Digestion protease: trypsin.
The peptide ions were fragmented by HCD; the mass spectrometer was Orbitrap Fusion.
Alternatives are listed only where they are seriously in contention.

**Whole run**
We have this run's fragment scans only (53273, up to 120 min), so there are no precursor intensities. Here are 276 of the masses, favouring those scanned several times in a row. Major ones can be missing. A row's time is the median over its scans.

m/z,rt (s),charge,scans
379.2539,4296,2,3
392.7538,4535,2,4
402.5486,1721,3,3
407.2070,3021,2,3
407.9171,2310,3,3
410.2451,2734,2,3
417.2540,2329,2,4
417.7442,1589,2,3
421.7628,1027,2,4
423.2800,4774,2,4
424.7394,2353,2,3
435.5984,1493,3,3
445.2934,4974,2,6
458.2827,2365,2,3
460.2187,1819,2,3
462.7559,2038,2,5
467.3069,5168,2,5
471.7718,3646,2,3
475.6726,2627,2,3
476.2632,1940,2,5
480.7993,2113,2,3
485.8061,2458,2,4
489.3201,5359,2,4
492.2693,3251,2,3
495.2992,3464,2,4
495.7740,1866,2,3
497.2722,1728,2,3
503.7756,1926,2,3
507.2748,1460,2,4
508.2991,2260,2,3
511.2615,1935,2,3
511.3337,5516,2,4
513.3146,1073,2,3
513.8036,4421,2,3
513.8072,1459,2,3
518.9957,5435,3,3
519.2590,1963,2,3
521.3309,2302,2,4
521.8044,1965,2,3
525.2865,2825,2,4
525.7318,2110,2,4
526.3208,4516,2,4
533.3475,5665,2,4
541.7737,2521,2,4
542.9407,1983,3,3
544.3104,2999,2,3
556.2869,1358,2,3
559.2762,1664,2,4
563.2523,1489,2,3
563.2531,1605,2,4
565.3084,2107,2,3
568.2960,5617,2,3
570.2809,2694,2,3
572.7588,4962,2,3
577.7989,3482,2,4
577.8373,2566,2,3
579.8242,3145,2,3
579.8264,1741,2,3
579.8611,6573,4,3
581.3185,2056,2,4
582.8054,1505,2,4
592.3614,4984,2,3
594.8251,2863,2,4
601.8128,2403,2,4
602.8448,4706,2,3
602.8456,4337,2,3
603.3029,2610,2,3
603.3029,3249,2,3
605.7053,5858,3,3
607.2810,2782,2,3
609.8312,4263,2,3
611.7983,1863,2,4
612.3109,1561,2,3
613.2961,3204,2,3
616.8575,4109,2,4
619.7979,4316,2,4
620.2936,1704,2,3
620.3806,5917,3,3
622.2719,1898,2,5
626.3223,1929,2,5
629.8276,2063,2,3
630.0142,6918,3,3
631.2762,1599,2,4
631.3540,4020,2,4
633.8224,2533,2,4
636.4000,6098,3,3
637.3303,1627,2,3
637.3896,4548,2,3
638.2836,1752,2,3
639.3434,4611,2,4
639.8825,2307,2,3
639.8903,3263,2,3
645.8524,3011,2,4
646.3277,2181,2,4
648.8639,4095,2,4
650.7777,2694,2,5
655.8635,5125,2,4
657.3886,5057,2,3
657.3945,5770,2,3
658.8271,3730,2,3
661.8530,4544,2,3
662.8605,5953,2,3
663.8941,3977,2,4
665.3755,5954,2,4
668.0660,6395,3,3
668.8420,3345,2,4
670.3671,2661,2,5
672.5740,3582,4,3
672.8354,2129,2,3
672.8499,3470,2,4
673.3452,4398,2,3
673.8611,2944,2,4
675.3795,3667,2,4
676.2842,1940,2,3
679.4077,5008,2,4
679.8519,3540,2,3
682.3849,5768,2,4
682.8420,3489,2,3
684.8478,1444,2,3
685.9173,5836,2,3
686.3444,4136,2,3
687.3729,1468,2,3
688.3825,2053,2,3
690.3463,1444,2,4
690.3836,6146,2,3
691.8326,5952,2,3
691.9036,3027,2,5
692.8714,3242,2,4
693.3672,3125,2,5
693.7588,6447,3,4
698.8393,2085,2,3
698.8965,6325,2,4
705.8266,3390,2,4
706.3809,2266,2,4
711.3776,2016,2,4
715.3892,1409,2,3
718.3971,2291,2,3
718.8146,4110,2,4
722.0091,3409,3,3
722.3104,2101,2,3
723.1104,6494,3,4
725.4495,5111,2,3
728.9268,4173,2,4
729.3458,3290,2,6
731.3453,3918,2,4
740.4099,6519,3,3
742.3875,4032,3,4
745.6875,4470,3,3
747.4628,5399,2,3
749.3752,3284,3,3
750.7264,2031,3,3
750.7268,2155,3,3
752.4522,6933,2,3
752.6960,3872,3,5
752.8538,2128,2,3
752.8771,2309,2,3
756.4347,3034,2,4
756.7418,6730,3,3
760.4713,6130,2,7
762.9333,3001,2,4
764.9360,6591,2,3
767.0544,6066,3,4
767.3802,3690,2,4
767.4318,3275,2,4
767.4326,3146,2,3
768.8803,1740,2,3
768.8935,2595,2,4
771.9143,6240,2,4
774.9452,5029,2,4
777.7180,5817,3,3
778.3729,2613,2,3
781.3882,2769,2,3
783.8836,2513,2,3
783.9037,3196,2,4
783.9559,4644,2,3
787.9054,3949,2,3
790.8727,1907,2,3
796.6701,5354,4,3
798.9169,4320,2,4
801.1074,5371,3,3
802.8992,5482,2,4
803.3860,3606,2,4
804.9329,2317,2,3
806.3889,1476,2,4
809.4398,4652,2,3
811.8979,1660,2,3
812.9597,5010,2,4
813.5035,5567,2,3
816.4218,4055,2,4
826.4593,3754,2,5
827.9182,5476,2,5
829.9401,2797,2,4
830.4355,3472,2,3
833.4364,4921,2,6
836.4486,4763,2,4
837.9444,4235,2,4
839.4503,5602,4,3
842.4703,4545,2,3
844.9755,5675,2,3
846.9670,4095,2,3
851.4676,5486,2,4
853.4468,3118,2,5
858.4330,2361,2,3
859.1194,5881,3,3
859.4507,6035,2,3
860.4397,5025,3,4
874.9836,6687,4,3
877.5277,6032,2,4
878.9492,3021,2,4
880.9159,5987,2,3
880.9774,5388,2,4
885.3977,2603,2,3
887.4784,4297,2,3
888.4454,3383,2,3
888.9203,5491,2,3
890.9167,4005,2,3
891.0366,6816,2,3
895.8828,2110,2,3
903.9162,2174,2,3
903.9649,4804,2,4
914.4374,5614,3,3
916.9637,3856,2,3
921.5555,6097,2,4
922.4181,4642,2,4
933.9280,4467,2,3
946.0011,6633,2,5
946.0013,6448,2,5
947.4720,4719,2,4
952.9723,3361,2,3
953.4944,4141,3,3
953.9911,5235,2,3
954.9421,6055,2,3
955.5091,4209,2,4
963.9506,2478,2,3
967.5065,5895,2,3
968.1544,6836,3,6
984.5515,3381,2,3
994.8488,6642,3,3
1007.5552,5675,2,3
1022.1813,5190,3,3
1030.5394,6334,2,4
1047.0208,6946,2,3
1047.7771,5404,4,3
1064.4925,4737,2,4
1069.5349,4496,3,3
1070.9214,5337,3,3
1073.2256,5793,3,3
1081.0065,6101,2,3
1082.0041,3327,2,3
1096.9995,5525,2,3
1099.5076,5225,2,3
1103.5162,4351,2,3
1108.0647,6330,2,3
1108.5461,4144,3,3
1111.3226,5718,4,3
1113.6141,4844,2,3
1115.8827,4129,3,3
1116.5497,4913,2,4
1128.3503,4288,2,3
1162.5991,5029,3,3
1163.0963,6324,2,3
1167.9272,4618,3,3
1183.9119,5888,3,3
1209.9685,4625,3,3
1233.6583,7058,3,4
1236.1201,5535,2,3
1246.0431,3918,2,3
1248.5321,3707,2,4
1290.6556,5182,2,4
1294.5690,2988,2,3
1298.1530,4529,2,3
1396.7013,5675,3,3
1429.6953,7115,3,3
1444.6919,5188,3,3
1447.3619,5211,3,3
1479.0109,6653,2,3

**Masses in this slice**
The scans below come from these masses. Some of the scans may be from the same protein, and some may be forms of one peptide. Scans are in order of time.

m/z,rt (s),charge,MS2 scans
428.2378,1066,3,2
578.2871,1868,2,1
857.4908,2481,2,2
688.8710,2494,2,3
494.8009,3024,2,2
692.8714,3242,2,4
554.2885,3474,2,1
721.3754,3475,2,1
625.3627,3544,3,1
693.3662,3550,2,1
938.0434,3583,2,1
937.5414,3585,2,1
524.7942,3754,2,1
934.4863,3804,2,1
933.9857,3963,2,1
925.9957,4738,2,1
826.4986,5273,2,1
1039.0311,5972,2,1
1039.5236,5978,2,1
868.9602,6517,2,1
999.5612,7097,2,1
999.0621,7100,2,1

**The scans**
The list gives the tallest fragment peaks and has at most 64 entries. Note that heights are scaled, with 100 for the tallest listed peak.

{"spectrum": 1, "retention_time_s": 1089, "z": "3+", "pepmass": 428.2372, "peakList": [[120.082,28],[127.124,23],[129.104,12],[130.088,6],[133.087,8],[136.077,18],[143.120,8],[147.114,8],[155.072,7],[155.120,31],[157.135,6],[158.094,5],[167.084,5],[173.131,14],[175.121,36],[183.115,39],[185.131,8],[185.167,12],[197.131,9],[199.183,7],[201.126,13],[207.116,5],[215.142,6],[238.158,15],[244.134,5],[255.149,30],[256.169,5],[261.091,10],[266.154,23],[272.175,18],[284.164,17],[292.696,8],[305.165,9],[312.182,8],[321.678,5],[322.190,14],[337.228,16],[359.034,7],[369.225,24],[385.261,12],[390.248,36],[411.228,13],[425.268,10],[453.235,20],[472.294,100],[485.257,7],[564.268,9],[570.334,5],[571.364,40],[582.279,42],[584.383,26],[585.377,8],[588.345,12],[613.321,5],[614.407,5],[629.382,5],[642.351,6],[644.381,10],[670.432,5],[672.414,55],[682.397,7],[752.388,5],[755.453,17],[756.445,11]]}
What each peak is:
mz,ion
120.082,immonium F
158.094,y1-17
175.121,y1
305.165,y2-17
322.190,y2
453.235,y3
564.268,y4-18
570.334,b6-18
582.279,y4
588.345,b6
752.388,y6
Best candidate: KTTVTGIEMFR
P(correct): 99%
Not ruled out: nothing close

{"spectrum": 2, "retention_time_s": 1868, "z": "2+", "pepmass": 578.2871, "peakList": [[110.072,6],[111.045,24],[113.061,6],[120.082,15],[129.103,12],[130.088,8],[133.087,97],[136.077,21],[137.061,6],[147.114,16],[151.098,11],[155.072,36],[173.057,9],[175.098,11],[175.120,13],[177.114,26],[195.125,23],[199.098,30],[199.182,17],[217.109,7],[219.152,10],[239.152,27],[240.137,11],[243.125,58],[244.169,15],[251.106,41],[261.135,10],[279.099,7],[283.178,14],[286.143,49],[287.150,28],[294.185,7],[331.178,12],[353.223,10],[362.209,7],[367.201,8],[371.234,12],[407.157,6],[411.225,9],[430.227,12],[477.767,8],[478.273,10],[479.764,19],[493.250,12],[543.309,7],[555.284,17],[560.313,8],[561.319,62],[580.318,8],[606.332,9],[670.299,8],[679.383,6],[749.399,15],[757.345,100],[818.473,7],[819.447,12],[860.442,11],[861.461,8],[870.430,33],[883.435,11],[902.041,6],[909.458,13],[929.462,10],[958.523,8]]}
What each peak is:
mz,ion
120.082,immonium F
129.103,y1-18
130.088,y1-17
147.114,y1
173.057,b2
286.143,b3
294.185,y2
555.284,y5
757.345,y7
870.430,y8
Best candidate: GDLISDSSSFK
P(correct): 99%
Not ruled out: nothing close

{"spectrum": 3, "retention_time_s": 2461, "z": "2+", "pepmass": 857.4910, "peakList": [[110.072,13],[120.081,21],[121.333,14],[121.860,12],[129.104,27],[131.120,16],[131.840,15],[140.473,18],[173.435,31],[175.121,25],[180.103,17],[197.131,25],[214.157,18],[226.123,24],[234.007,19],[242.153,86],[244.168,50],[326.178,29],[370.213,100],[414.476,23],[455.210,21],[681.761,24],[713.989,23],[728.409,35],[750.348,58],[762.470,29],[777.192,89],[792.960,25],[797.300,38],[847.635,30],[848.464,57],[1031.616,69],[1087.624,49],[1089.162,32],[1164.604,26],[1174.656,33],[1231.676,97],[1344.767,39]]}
What each peak is:
mz,ion
129.104,y1-18
214.157,a2
242.153,b2
244.168,y2
370.213,b3
728.409,y13-17^2
762.470,y6
1087.624,y9
1174.656,y10
1231.676,y11
1344.767,y12
Best candidate: IQQIGSPIDLYNKPK
P(correct): 90%
Not ruled out: nothing close

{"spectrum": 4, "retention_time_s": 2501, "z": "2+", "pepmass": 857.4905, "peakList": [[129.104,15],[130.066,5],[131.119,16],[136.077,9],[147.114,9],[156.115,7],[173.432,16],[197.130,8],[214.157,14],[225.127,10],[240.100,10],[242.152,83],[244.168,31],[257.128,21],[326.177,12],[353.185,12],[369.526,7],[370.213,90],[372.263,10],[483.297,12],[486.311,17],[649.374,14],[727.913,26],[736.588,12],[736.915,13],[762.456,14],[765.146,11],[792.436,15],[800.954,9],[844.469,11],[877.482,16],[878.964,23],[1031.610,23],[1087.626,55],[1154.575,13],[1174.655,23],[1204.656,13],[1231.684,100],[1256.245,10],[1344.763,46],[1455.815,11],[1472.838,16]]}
The same precursor as scan 3. Shared peaks include that scan's b2, b3, y2, y6, y9, y10, y11 and y12.
What each peak is:
mz,ion
129.104,y1-18
136.077,immonium Y
147.114,y1
214.157,a2
225.127,b2-17
242.152,b2
244.168,y2
257.128,int QQ
326.177,int PID
353.185,b3-17
370.213,b3
372.263,y3
483.297,b4
486.311,y4
649.374,y5
727.913,y13-18^2
736.915,y13^2
762.456,y6
792.436,y14-17^2
800.954,y14^2
877.482,y7
1087.626,y9
1174.655,y10
1231.684,y11
1344.763,y12
1455.815,y13-17
1472.838,y13
Best candidate: IQQIGSPIDLYNKPK
P(correct): 99%
Not ruled out: nothing close

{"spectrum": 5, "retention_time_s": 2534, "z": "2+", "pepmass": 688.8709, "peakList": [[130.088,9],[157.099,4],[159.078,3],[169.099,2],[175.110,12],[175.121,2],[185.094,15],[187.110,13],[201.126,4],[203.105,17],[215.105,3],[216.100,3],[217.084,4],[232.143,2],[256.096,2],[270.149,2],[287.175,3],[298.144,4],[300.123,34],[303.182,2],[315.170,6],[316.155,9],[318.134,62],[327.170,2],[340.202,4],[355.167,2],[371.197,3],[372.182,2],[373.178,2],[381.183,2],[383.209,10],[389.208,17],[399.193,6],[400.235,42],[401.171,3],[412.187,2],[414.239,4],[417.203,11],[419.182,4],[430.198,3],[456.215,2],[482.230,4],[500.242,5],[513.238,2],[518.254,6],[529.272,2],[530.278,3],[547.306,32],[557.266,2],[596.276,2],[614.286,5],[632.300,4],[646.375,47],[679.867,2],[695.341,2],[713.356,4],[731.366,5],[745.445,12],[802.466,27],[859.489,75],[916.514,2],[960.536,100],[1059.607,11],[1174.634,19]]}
What each peak is:
mz,ion
157.099,int GV
159.078,int TG
169.099,int PA
175.110,a2
175.121,y1
185.094,b2-18
187.110,int DV-28
201.126,int VT
203.105,b2
215.105,int DV
216.100,int TGG
217.084,int TD
232.143,y2
298.144,int TDV-18
300.123,b3-18
303.182,y3
315.170,int VTGG
316.155,int TDV
318.134,b3
373.178,int DVTG
383.209,y4-17
389.208,a4
399.193,b4-18
400.235,y4
417.203,b4
500.242,b5-18
518.254,b5
530.278,y5-17
547.306,y5
557.266,b6-18
614.286,b7-18
632.300,b7
646.375,y6
679.867,parent-18^2
713.356,b8-18
731.366,b8
745.445,y7
802.466,y8
859.489,y9
960.536,y10
1059.607,y11
1174.634,y12
Best candidate: TTDVTGGVVFPAGR
P(correct): 99%
Not ruled out: nothing close

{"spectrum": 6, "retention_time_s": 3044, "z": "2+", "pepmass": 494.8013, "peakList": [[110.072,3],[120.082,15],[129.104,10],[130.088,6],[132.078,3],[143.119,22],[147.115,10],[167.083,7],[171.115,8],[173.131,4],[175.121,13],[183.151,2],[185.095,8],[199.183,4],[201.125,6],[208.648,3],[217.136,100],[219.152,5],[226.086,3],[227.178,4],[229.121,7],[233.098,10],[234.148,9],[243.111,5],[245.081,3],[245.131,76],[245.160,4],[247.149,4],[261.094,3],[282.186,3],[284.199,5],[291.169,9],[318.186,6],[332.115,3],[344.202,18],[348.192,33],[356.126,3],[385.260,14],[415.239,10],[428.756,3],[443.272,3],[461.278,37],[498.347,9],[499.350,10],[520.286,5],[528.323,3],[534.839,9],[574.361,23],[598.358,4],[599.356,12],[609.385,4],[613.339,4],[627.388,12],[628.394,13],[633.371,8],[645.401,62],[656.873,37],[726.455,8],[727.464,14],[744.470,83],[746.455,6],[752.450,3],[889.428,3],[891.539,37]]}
What each peak is:
mz,ion
120.082,immonium F
129.104,y1-18
130.088,y1-17
143.119,int VA-28
147.115,y1
171.115,int VA
199.183,int IL-28
217.136,a2
219.152,int FV-28
227.178,int IL
234.148,y2
245.131,b2
247.149,int FV
284.199,int VAI
291.169,y3
318.186,int FVA
344.202,b3
348.192,y4
415.239,b4
461.278,y5
528.323,b5
574.361,y6
627.388,y7-18
645.401,y7
726.455,y8-18
744.470,y8
891.539,y9
Best candidate: PFVAILGGSK
P(correct): 99%
Not ruled out: nothing close

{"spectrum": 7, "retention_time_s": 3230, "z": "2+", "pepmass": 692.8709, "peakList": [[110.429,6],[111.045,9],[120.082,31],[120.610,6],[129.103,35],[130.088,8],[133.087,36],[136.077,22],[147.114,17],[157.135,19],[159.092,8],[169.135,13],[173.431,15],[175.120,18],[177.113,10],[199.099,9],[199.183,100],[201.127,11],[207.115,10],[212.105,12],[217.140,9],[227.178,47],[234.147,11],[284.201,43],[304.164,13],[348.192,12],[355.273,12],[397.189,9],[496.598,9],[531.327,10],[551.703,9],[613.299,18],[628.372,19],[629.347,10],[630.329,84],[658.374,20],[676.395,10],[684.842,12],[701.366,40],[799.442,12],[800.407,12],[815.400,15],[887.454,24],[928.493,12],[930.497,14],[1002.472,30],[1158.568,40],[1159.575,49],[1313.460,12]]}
What each peak is:
mz,ion
129.103,y1-18
130.088,y1-17
147.114,y1
159.092,immonium W
199.183,a2
212.105,int PN
227.178,b2
234.147,y2
284.201,b3
348.192,y3
397.189,int PNAN
613.299,y6-17
630.329,y6
701.366,y7
887.454,y8
1002.472,y9
1158.568,y11
1159.575,y11 13C
Best candidate: IIGVDWAPNANSK
P(correct): 99%
Not ruled out: nothing close

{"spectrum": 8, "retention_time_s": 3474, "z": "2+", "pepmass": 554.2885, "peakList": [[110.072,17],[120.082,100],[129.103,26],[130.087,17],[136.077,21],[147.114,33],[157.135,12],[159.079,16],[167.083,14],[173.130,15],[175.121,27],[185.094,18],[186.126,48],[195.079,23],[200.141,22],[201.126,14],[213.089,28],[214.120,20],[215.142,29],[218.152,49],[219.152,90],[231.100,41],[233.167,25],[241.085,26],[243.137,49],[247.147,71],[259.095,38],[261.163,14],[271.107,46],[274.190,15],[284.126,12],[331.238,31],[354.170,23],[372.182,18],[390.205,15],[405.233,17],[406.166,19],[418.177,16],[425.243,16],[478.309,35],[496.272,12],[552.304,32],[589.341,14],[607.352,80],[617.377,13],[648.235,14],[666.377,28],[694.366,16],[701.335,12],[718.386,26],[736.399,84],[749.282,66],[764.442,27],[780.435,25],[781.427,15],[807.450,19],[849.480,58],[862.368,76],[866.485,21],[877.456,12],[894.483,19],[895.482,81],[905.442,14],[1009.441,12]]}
What each peak is:
mz,ion
120.082,immonium F
129.103,y1-18
130.087,y1-17
147.114,y1
200.141,y2-18
201.126,y2-17
218.152,y2
231.100,a2
241.085,b2-18
259.095,b2
331.238,y3
354.170,b3-18
372.182,b3
390.205,int EFL
406.166,int EEF
425.243,y7^2
478.309,y4
589.341,y5-18
607.352,y5
718.386,y6-18
736.399,y6
849.480,y7
Best candidate: EELEEFLAK
P(correct): 99%
Not ruled out: nothing close

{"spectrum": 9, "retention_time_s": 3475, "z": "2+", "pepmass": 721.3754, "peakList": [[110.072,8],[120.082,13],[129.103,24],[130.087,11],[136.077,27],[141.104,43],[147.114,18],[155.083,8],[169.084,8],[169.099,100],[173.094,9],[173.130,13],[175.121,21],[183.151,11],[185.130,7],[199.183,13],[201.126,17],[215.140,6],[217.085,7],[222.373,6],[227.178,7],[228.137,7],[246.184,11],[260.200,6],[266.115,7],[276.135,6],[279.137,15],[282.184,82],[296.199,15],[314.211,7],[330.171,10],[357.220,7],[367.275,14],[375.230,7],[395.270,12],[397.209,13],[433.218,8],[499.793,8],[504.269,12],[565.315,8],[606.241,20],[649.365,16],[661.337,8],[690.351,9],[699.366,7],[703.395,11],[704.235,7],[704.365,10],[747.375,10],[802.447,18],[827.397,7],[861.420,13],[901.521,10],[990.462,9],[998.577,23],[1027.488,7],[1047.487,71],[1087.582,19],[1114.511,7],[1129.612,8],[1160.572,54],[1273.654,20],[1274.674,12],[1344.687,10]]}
What each peak is:
mz,ion
129.103,y1-18
130.087,y1-17
141.104,a2
147.114,y1
169.099,b2
185.130,int AI
199.183,int IL-28
227.178,int IL
246.184,y2
282.184,b3
357.220,y3-18
367.275,a4
375.230,y3
395.270,b4
504.269,y4
690.351,y5
747.375,y6
861.420,y7
990.462,y8
1047.487,y9
1160.572,y10
1273.654,y11
1344.687,y12
Best candidate: PAILGENGWEEVK
P(correct): 99%
Not ruled out: nothing close

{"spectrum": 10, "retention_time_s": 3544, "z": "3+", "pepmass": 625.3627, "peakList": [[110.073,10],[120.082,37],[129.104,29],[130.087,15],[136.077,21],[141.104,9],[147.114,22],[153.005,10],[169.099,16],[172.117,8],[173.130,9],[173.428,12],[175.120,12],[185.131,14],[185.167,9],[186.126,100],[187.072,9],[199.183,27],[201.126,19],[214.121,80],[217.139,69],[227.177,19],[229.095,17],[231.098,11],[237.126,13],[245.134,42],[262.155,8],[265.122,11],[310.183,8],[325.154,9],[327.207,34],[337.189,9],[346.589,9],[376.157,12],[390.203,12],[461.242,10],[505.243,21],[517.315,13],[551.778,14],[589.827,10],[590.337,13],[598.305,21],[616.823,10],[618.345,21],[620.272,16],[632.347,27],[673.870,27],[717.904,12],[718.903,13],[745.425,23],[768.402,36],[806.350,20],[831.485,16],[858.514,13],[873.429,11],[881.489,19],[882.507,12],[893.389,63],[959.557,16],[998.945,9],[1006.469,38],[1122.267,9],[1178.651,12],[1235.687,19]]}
What each peak is:
mz,ion
110.073,immonium H
129.104,y1-18
130.087,y1-17
147.114,y1
186.126,a2
214.121,b2
310.183,b3-17
327.207,b3
390.203,y3
461.242,y4
589.827,y11^2
598.305,y5
618.345,y12^2
673.870,y13-17^2
717.904,y14^2
768.402,y7
881.489,y8
1178.651,y11
1235.687,y12
Best candidate: NVILAQGPSLIGIHANEK
P(correct): 99%
Not ruled out: nothing close

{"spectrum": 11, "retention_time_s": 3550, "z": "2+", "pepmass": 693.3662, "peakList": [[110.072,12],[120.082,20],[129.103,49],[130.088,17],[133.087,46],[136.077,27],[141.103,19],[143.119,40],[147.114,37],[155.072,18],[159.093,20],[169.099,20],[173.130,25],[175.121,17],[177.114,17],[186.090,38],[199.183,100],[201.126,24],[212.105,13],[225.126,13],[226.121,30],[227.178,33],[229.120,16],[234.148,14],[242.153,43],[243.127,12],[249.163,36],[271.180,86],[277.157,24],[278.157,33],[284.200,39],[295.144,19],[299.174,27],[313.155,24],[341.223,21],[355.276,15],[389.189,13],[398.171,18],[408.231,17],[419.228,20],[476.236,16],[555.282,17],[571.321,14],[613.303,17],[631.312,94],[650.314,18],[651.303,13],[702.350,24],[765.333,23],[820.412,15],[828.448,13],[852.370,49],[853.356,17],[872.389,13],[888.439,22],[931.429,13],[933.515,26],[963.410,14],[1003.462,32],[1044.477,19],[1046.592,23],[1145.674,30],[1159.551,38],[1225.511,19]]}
Against scan 7, the neutral mass is about 0.99 Da heavier. Shared peaks include scan 7's b2, b3, y1 and y2. Moved by the same mass: scan 7's y6 to 631.312, y7 to 702.350, y8 to 888.439, y9 to 1003.462, y11 to 1159.551.
What each peak is:
mz,ion
129.103,y1-18
130.088,y1-17
147.114,y1
159.093,immonium W
199.183,a2
227.178,b2
234.148,y2
284.200,b3
398.171,int PN[+0.9840]AN
419.228,y4
613.303,y6-18
631.312,y6
702.350,y7
888.439,y8
1003.462,y9
1159.551,y11
Best candidate: IIGVDWAPN[+0.9840]ANSK
P(correct): 95%
Not ruled out: nothing close

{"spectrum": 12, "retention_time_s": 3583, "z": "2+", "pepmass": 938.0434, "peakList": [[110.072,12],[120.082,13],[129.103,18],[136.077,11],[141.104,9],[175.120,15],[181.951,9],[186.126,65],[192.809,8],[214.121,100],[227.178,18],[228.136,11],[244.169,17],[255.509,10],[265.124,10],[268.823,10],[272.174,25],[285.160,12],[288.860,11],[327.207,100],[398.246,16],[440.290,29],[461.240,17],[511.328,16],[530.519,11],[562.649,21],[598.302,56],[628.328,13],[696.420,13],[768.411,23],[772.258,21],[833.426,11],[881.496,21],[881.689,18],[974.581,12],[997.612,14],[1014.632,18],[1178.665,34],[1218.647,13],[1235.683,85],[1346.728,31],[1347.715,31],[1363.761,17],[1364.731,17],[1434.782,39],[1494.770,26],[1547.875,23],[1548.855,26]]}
What each peak is:
mz,ion
110.072,immonium H
129.103,y1-18
186.126,a2
214.121,b2
227.178,int IL
327.207,b3
440.290,b4
461.240,y4
511.328,b5
598.302,y5
696.420,b7
768.411,y7
881.496,y8
1178.665,y11
1218.647,y12-17
1235.683,y12
1346.728,y13-17
1363.761,y13
1434.782,y14
1547.875,y15
Best candidate: NVILAQGPSLIGIHANEK as its M+1 isotope
P(correct): 99%
Not ruled out: nothing close

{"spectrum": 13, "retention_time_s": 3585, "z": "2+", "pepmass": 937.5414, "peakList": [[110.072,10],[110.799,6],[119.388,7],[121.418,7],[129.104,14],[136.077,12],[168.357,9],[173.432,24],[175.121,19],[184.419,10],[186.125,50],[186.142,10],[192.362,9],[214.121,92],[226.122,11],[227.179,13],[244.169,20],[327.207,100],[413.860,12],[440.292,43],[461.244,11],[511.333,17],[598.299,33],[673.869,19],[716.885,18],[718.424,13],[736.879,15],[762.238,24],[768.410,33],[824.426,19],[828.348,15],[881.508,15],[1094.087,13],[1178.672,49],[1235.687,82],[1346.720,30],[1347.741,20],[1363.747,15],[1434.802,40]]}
The same neutral mass as scan 10, in a different charge state. Recurring here: that scan's b2, b3, y4, y5, y7, y11 and y12.
What each peak is:
mz,ion
110.072,immonium H
129.104,y1-18
186.125,a2
214.121,b2
227.179,int IL
327.207,b3
440.292,b4
461.244,y4
511.333,b5
598.299,y5
673.869,y13-17^2
768.410,y7
1178.672,y11
1235.687,y12
1346.720,y13-17
1363.747,y13
1434.802,y14
Best candidate: NVILAQGPSLIGIHANEK
P(correct): 99%
Not ruled out: nothing close

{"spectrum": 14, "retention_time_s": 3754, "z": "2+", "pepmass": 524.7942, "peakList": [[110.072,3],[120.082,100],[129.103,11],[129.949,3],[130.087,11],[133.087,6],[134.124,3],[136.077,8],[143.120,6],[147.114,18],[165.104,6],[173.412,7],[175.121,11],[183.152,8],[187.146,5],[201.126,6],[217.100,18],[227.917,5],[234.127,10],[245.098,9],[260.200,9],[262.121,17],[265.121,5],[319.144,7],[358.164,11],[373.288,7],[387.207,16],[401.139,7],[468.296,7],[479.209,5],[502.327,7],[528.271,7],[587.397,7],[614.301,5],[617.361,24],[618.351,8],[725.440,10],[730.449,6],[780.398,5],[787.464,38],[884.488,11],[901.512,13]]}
What each peak is:
mz,ion
120.082,immonium F
129.103,y1-18
130.087,y1-17
147.114,y1
234.127,a2
245.098,b2-17
260.200,y2
262.121,b2
319.144,b3
358.164,int IDE
373.288,y3
502.327,y4
617.361,y5
730.449,y6
787.464,y7
884.488,y8-17
901.512,y8
Best candidate: FNGIDELIK
P(correct): 99%
Not ruled out: nothing close

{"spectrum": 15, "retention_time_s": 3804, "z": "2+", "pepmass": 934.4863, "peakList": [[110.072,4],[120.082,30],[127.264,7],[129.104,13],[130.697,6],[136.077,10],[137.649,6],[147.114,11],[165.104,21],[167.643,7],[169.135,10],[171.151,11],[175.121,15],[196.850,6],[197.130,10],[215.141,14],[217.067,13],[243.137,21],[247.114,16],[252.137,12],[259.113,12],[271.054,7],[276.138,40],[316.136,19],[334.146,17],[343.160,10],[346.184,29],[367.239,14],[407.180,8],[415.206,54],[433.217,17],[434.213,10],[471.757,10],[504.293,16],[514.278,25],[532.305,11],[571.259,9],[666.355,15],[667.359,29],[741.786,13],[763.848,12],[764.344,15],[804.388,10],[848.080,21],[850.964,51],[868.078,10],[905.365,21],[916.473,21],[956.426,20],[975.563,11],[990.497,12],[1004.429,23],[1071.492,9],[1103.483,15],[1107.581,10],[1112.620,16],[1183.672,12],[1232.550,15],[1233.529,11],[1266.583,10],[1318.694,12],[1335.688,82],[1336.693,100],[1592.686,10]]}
What each peak is:
mz,ion
120.082,immonium F
129.104,y1-18
147.114,y1
171.151,a2
316.136,int VM[+15.9949]S-18
334.146,int VM[+15.9949]S
346.184,b3
415.206,b4-18
433.217,b4
514.278,b5-18
1107.581,y10
1335.688,y12
1336.693,y12 13C
Best candidate: VVM[+15.9949]SVPMTNFNVNAVTK as its M+1 isotope
P(correct): 85%
Not ruled out: nothing close

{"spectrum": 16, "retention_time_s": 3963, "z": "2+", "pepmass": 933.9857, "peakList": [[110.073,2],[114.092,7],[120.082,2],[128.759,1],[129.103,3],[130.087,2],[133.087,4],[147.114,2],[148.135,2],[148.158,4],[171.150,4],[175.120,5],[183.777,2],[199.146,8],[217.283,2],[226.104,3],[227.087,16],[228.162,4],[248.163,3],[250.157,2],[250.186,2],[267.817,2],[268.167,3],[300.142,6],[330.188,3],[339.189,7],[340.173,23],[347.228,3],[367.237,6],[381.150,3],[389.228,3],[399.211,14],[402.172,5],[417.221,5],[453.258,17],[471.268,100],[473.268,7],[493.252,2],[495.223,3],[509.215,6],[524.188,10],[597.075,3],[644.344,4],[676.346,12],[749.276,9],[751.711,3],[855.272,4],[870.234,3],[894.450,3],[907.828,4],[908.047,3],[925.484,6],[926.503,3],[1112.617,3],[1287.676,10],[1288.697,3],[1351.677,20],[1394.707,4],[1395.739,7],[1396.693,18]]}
What each peak is:
mz,ion
120.082,immonium F
129.103,y1-18
130.087,y1-17
147.114,y1
171.150,a2
199.146,b2
248.163,y2
330.188,b3
347.228,y3
389.228,a4
399.211,b4-18
417.221,b4
644.344,y12-64^2
676.346,y12^2
1287.676,y12-64
1351.677,y12
Best candidate: VVMSVPM[+15.9949]TNFNVNAVTK
P(correct): 90%
Not ruled out: nothing close

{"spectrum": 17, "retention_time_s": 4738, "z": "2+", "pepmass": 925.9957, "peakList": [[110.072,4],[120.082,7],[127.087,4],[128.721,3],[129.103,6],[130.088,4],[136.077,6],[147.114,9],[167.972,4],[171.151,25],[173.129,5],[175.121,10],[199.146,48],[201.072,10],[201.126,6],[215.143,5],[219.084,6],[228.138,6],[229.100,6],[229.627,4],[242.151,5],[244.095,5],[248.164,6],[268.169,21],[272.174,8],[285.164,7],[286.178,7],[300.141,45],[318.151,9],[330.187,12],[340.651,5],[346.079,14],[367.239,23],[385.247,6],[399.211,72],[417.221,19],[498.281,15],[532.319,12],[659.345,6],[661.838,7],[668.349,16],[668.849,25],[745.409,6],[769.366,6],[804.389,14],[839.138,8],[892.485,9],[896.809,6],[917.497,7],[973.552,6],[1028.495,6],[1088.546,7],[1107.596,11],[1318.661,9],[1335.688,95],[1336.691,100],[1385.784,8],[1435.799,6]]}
Relative to scan 16, the neutral mass is about 15.98 Da lighter. Shared peaks include scan 16's b2, b3, b4, y1 and y2. Shifted by that mass, divided by the ion's charge: that scan's y12 to 1335.688, y12^2 to 668.349.
What each peak is:
mz,ion
120.082,immonium F
129.103,y1-18
130.088,y1-17
147.114,y1
171.151,a2
173.129,int VT-28
199.146,b2
201.072,int MS-18
201.126,int VT
219.084,int MS
248.164,y2
300.141,int VMS-18
318.151,int VMS
330.187,b3
399.211,b4-18
417.221,b4
498.281,b5-18
532.319,y5
659.345,y12-18^2
668.349,y12^2
668.849,y12^2 13C
892.485,y8
1088.546,b10-18
1107.596,y10
1318.661,y12-17
1335.688,y12
1336.691,y12 13C
Best candidate: VVMSVPMTNFNVNAVTK
P(correct): 90%
Not ruled out: nothing close

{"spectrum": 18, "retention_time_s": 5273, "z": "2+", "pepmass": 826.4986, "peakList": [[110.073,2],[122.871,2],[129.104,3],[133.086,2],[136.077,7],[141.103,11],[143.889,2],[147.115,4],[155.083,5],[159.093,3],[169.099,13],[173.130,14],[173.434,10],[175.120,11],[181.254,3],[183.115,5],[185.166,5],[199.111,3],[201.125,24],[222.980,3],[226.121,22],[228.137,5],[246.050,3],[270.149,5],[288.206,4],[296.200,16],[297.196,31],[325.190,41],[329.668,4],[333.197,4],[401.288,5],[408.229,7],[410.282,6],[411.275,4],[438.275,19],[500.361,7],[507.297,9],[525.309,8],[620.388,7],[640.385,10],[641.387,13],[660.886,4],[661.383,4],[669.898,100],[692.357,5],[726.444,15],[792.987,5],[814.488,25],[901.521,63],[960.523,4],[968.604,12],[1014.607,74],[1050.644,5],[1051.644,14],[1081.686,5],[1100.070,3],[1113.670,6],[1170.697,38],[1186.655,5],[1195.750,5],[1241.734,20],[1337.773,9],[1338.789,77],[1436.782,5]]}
What each peak is:
mz,ion
141.103,int PA-28
169.099,int PA
173.130,a2
175.120,y1
183.115,b2-18
201.125,b2
226.121,int PAG
228.137,int AGV
288.206,y2
296.200,b3-18
325.190,int PAGV
401.288,y3
438.275,int PAGVI
500.361,y4
525.309,int PAGVIS
620.388,b7-18
660.886,y13-18^2
661.383,y13-17^2
669.898,y13^2
726.444,y14^2
814.488,y7
901.521,y8
1014.607,y9
1113.670,y10
1170.697,y11
1241.734,y12
1338.789,y13
Best candidate: ISIPAGVISGQEVLLR
P(correct): 99%
Not ruled out: nothing close

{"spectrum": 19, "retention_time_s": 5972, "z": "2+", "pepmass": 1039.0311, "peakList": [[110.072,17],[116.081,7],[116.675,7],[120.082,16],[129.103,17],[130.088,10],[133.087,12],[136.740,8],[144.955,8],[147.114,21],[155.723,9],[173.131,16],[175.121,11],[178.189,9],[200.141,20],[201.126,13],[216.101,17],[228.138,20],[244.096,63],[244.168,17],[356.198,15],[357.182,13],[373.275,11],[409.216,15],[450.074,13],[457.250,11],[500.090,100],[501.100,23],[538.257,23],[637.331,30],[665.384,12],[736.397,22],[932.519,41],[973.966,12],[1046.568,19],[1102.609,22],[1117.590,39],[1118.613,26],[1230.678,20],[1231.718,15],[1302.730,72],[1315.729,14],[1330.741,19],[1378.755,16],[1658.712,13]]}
What each peak is:
mz,ion
120.082,immonium F
129.103,y1-18
130.088,y1-17
147.114,y1
216.101,a2
244.096,b2
357.182,b3
409.216,y3
538.257,y4
637.331,y5
736.397,y6
932.519,y8
1046.568,y9
1117.590,y10
1230.678,y11
Best candidate: NEIDNNFLANPVVVEFDK
P(correct): 99%
Not ruled out: nothing close

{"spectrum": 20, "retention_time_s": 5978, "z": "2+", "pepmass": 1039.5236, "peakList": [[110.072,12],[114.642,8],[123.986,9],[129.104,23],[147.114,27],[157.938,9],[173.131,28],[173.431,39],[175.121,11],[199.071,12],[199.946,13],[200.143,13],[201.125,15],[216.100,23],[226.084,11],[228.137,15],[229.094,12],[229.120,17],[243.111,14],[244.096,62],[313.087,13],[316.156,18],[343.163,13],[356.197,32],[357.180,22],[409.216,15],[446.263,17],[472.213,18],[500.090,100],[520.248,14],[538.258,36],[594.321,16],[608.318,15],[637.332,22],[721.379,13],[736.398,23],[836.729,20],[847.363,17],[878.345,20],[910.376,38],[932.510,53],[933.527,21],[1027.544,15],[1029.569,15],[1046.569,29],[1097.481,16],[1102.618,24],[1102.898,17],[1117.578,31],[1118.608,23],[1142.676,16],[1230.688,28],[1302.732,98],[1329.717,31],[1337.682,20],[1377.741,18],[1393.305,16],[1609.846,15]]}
What each peak is:
mz,ion
129.104,y1-18
147.114,y1
216.100,a2
226.084,b2-18
244.096,b2
343.163,int IDN
357.180,b3
409.216,y3
472.213,b4
520.248,y4-18
538.258,y4
637.332,y5
736.398,y6
847.363,b7
932.510,y8
1046.569,y9
1117.578,y10
1230.688,y11
1377.741,y12
Best candidate: NEIDNNFLANPVVVEFDK as its M+1 isotope
P(correct): 60%
Not ruled out: NEIDNN[+0.9840]FLANPVVVEFDK (20%); NEIDN[+0.9840]NFLANPVVVEFDK (20%)
The extra dalton could be deamidation or an isotope peak.

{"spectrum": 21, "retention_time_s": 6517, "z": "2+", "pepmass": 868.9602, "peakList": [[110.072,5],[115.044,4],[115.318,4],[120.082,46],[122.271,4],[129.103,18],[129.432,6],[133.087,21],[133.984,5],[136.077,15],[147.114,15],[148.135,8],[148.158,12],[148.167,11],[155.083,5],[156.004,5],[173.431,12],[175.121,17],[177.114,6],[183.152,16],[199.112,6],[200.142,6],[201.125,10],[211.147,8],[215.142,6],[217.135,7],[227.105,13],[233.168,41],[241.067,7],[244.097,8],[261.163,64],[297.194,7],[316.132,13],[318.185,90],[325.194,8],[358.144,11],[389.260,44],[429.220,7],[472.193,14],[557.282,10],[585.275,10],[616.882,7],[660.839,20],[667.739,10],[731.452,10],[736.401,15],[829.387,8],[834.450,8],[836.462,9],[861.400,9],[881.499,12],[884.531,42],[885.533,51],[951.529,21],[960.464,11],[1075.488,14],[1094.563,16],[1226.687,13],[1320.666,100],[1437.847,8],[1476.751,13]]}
What each peak is:
mz,ion
120.082,immonium F
129.103,y1-18
147.114,y1
199.112,int PE-28
227.105,int PE
233.168,a2
261.163,b2
318.185,b3
472.193,int PEMN
585.275,int PEMNI
660.839,y11^2
736.401,y6
1094.563,y9
1320.666,y11
1476.751,y13
Best candidate: FLGVPEMNIFEVDVK
P(correct): 90%
Not ruled out: nothing close

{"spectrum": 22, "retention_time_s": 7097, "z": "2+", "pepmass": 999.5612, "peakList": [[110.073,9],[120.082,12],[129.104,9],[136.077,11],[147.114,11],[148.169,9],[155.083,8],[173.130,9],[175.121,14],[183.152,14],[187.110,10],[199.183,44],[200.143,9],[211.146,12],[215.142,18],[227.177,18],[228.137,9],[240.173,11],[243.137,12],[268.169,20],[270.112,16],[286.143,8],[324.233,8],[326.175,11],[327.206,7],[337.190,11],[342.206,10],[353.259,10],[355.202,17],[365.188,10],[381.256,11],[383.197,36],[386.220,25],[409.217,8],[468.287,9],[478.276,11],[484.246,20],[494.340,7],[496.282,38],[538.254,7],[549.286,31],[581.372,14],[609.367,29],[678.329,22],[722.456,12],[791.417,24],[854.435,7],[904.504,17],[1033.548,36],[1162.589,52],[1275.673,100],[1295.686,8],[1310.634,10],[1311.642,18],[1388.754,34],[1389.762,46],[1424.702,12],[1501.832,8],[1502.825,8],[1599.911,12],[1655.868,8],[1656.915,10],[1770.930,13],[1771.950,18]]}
What each peak is:
mz,ion
136.077,immonium Y
155.083,int GP
175.121,y1
183.152,int PI-28
199.183,a2
211.146,int PI
215.142,int LE-28
227.177,b2
243.137,int LE
268.169,int GPI
270.112,int DGP
286.143,int IDG
324.233,int PII
342.206,b3
381.256,int GPII
383.197,int IDGP
386.220,y4
468.287,a5
478.276,b5-18
496.282,b5
549.286,y5
581.372,a6
609.367,b6
678.329,y6
722.456,b7
791.417,y7
904.504,y8
1033.548,y9
1162.589,y10
1275.673,y11
1388.754,y12
1389.762,y12 13C
1501.832,y13
1502.825,y13 13C
1770.930,y16
Best candidate: IIDGPIILEELLEYGGPR as its M+1 isotope
P(correct): 99%
Not ruled out: nothing close

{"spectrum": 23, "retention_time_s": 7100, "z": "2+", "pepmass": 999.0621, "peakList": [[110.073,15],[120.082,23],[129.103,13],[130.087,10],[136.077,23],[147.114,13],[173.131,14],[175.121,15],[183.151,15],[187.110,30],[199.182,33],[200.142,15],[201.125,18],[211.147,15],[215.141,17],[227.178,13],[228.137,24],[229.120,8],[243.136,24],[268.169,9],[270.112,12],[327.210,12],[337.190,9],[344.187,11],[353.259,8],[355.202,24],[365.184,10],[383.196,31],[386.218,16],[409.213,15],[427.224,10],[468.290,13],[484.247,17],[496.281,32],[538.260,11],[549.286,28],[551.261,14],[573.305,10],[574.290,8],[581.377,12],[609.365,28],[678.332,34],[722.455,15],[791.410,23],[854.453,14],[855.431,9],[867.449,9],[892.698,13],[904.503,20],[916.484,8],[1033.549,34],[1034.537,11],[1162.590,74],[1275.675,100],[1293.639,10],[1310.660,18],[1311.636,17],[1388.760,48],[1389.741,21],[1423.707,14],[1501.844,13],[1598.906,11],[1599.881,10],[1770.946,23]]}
What each peak is:
mz,ion
136.077,immonium Y
175.121,y1
183.151,int PI-28
199.182,a2
201.125,int ID-28
211.147,int PI
215.141,int LE-28
227.178,b2
229.120,int ID
243.136,int LE
268.169,int GPI
270.112,int DGP
383.196,int IDGP
386.218,y4
468.290,a5
496.281,b5
549.286,y5
581.377,a6
609.365,b6
678.332,y6
722.455,b7
791.410,y7
904.503,y8
1033.549,y9
1162.590,y10
1275.675,y11
1388.760,y12
1501.844,y13
1598.906,y14
1770.946,y16
Best candidate: IIDGPIILEELLEYGGPR
P(correct): 99%
Not ruled out: nothing close

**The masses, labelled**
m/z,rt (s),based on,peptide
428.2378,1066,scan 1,KTTVTGIEMFR
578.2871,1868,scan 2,GDLISDSSSFK
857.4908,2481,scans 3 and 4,IQQIGSPIDLYNKPK
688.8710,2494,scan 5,TTDVTGGVVFPAGR
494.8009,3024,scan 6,PFVAILGGSK
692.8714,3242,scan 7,IIGVDWAPNANSK
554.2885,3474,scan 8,EELEEFLAK
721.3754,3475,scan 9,PAILGENGWEEVK
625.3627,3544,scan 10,NVILAQGPSLIGIHANEK
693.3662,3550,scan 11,IIGVDWAPN[+0.9840]ANSK
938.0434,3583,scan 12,NVILAQGPSLIGIHANEK as its M+1 isotope
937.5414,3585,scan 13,NVILAQGPSLIGIHANEK
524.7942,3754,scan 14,FNGIDELIK
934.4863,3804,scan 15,VVM[+15.9949]SVPMTNFNVNAVTK as its M+1 isotope
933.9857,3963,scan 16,VVMSVPM[+15.9949]TNFNVNAVTK
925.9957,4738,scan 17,VVMSVPMTNFNVNAVTK
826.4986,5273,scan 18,ISIPAGVISGQEVLLR
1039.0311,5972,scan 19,NEIDNNFLANPVVVEFDK
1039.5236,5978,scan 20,NEIDNNFLANPVVVEFDK as its M+1 isotope (uncertain)
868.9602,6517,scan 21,FLGVPEMNIFEVDVK
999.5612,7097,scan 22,IIDGPIILEELLEYGGPR as its M+1 isotope
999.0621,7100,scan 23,IIDGPIILEELLEYGGPR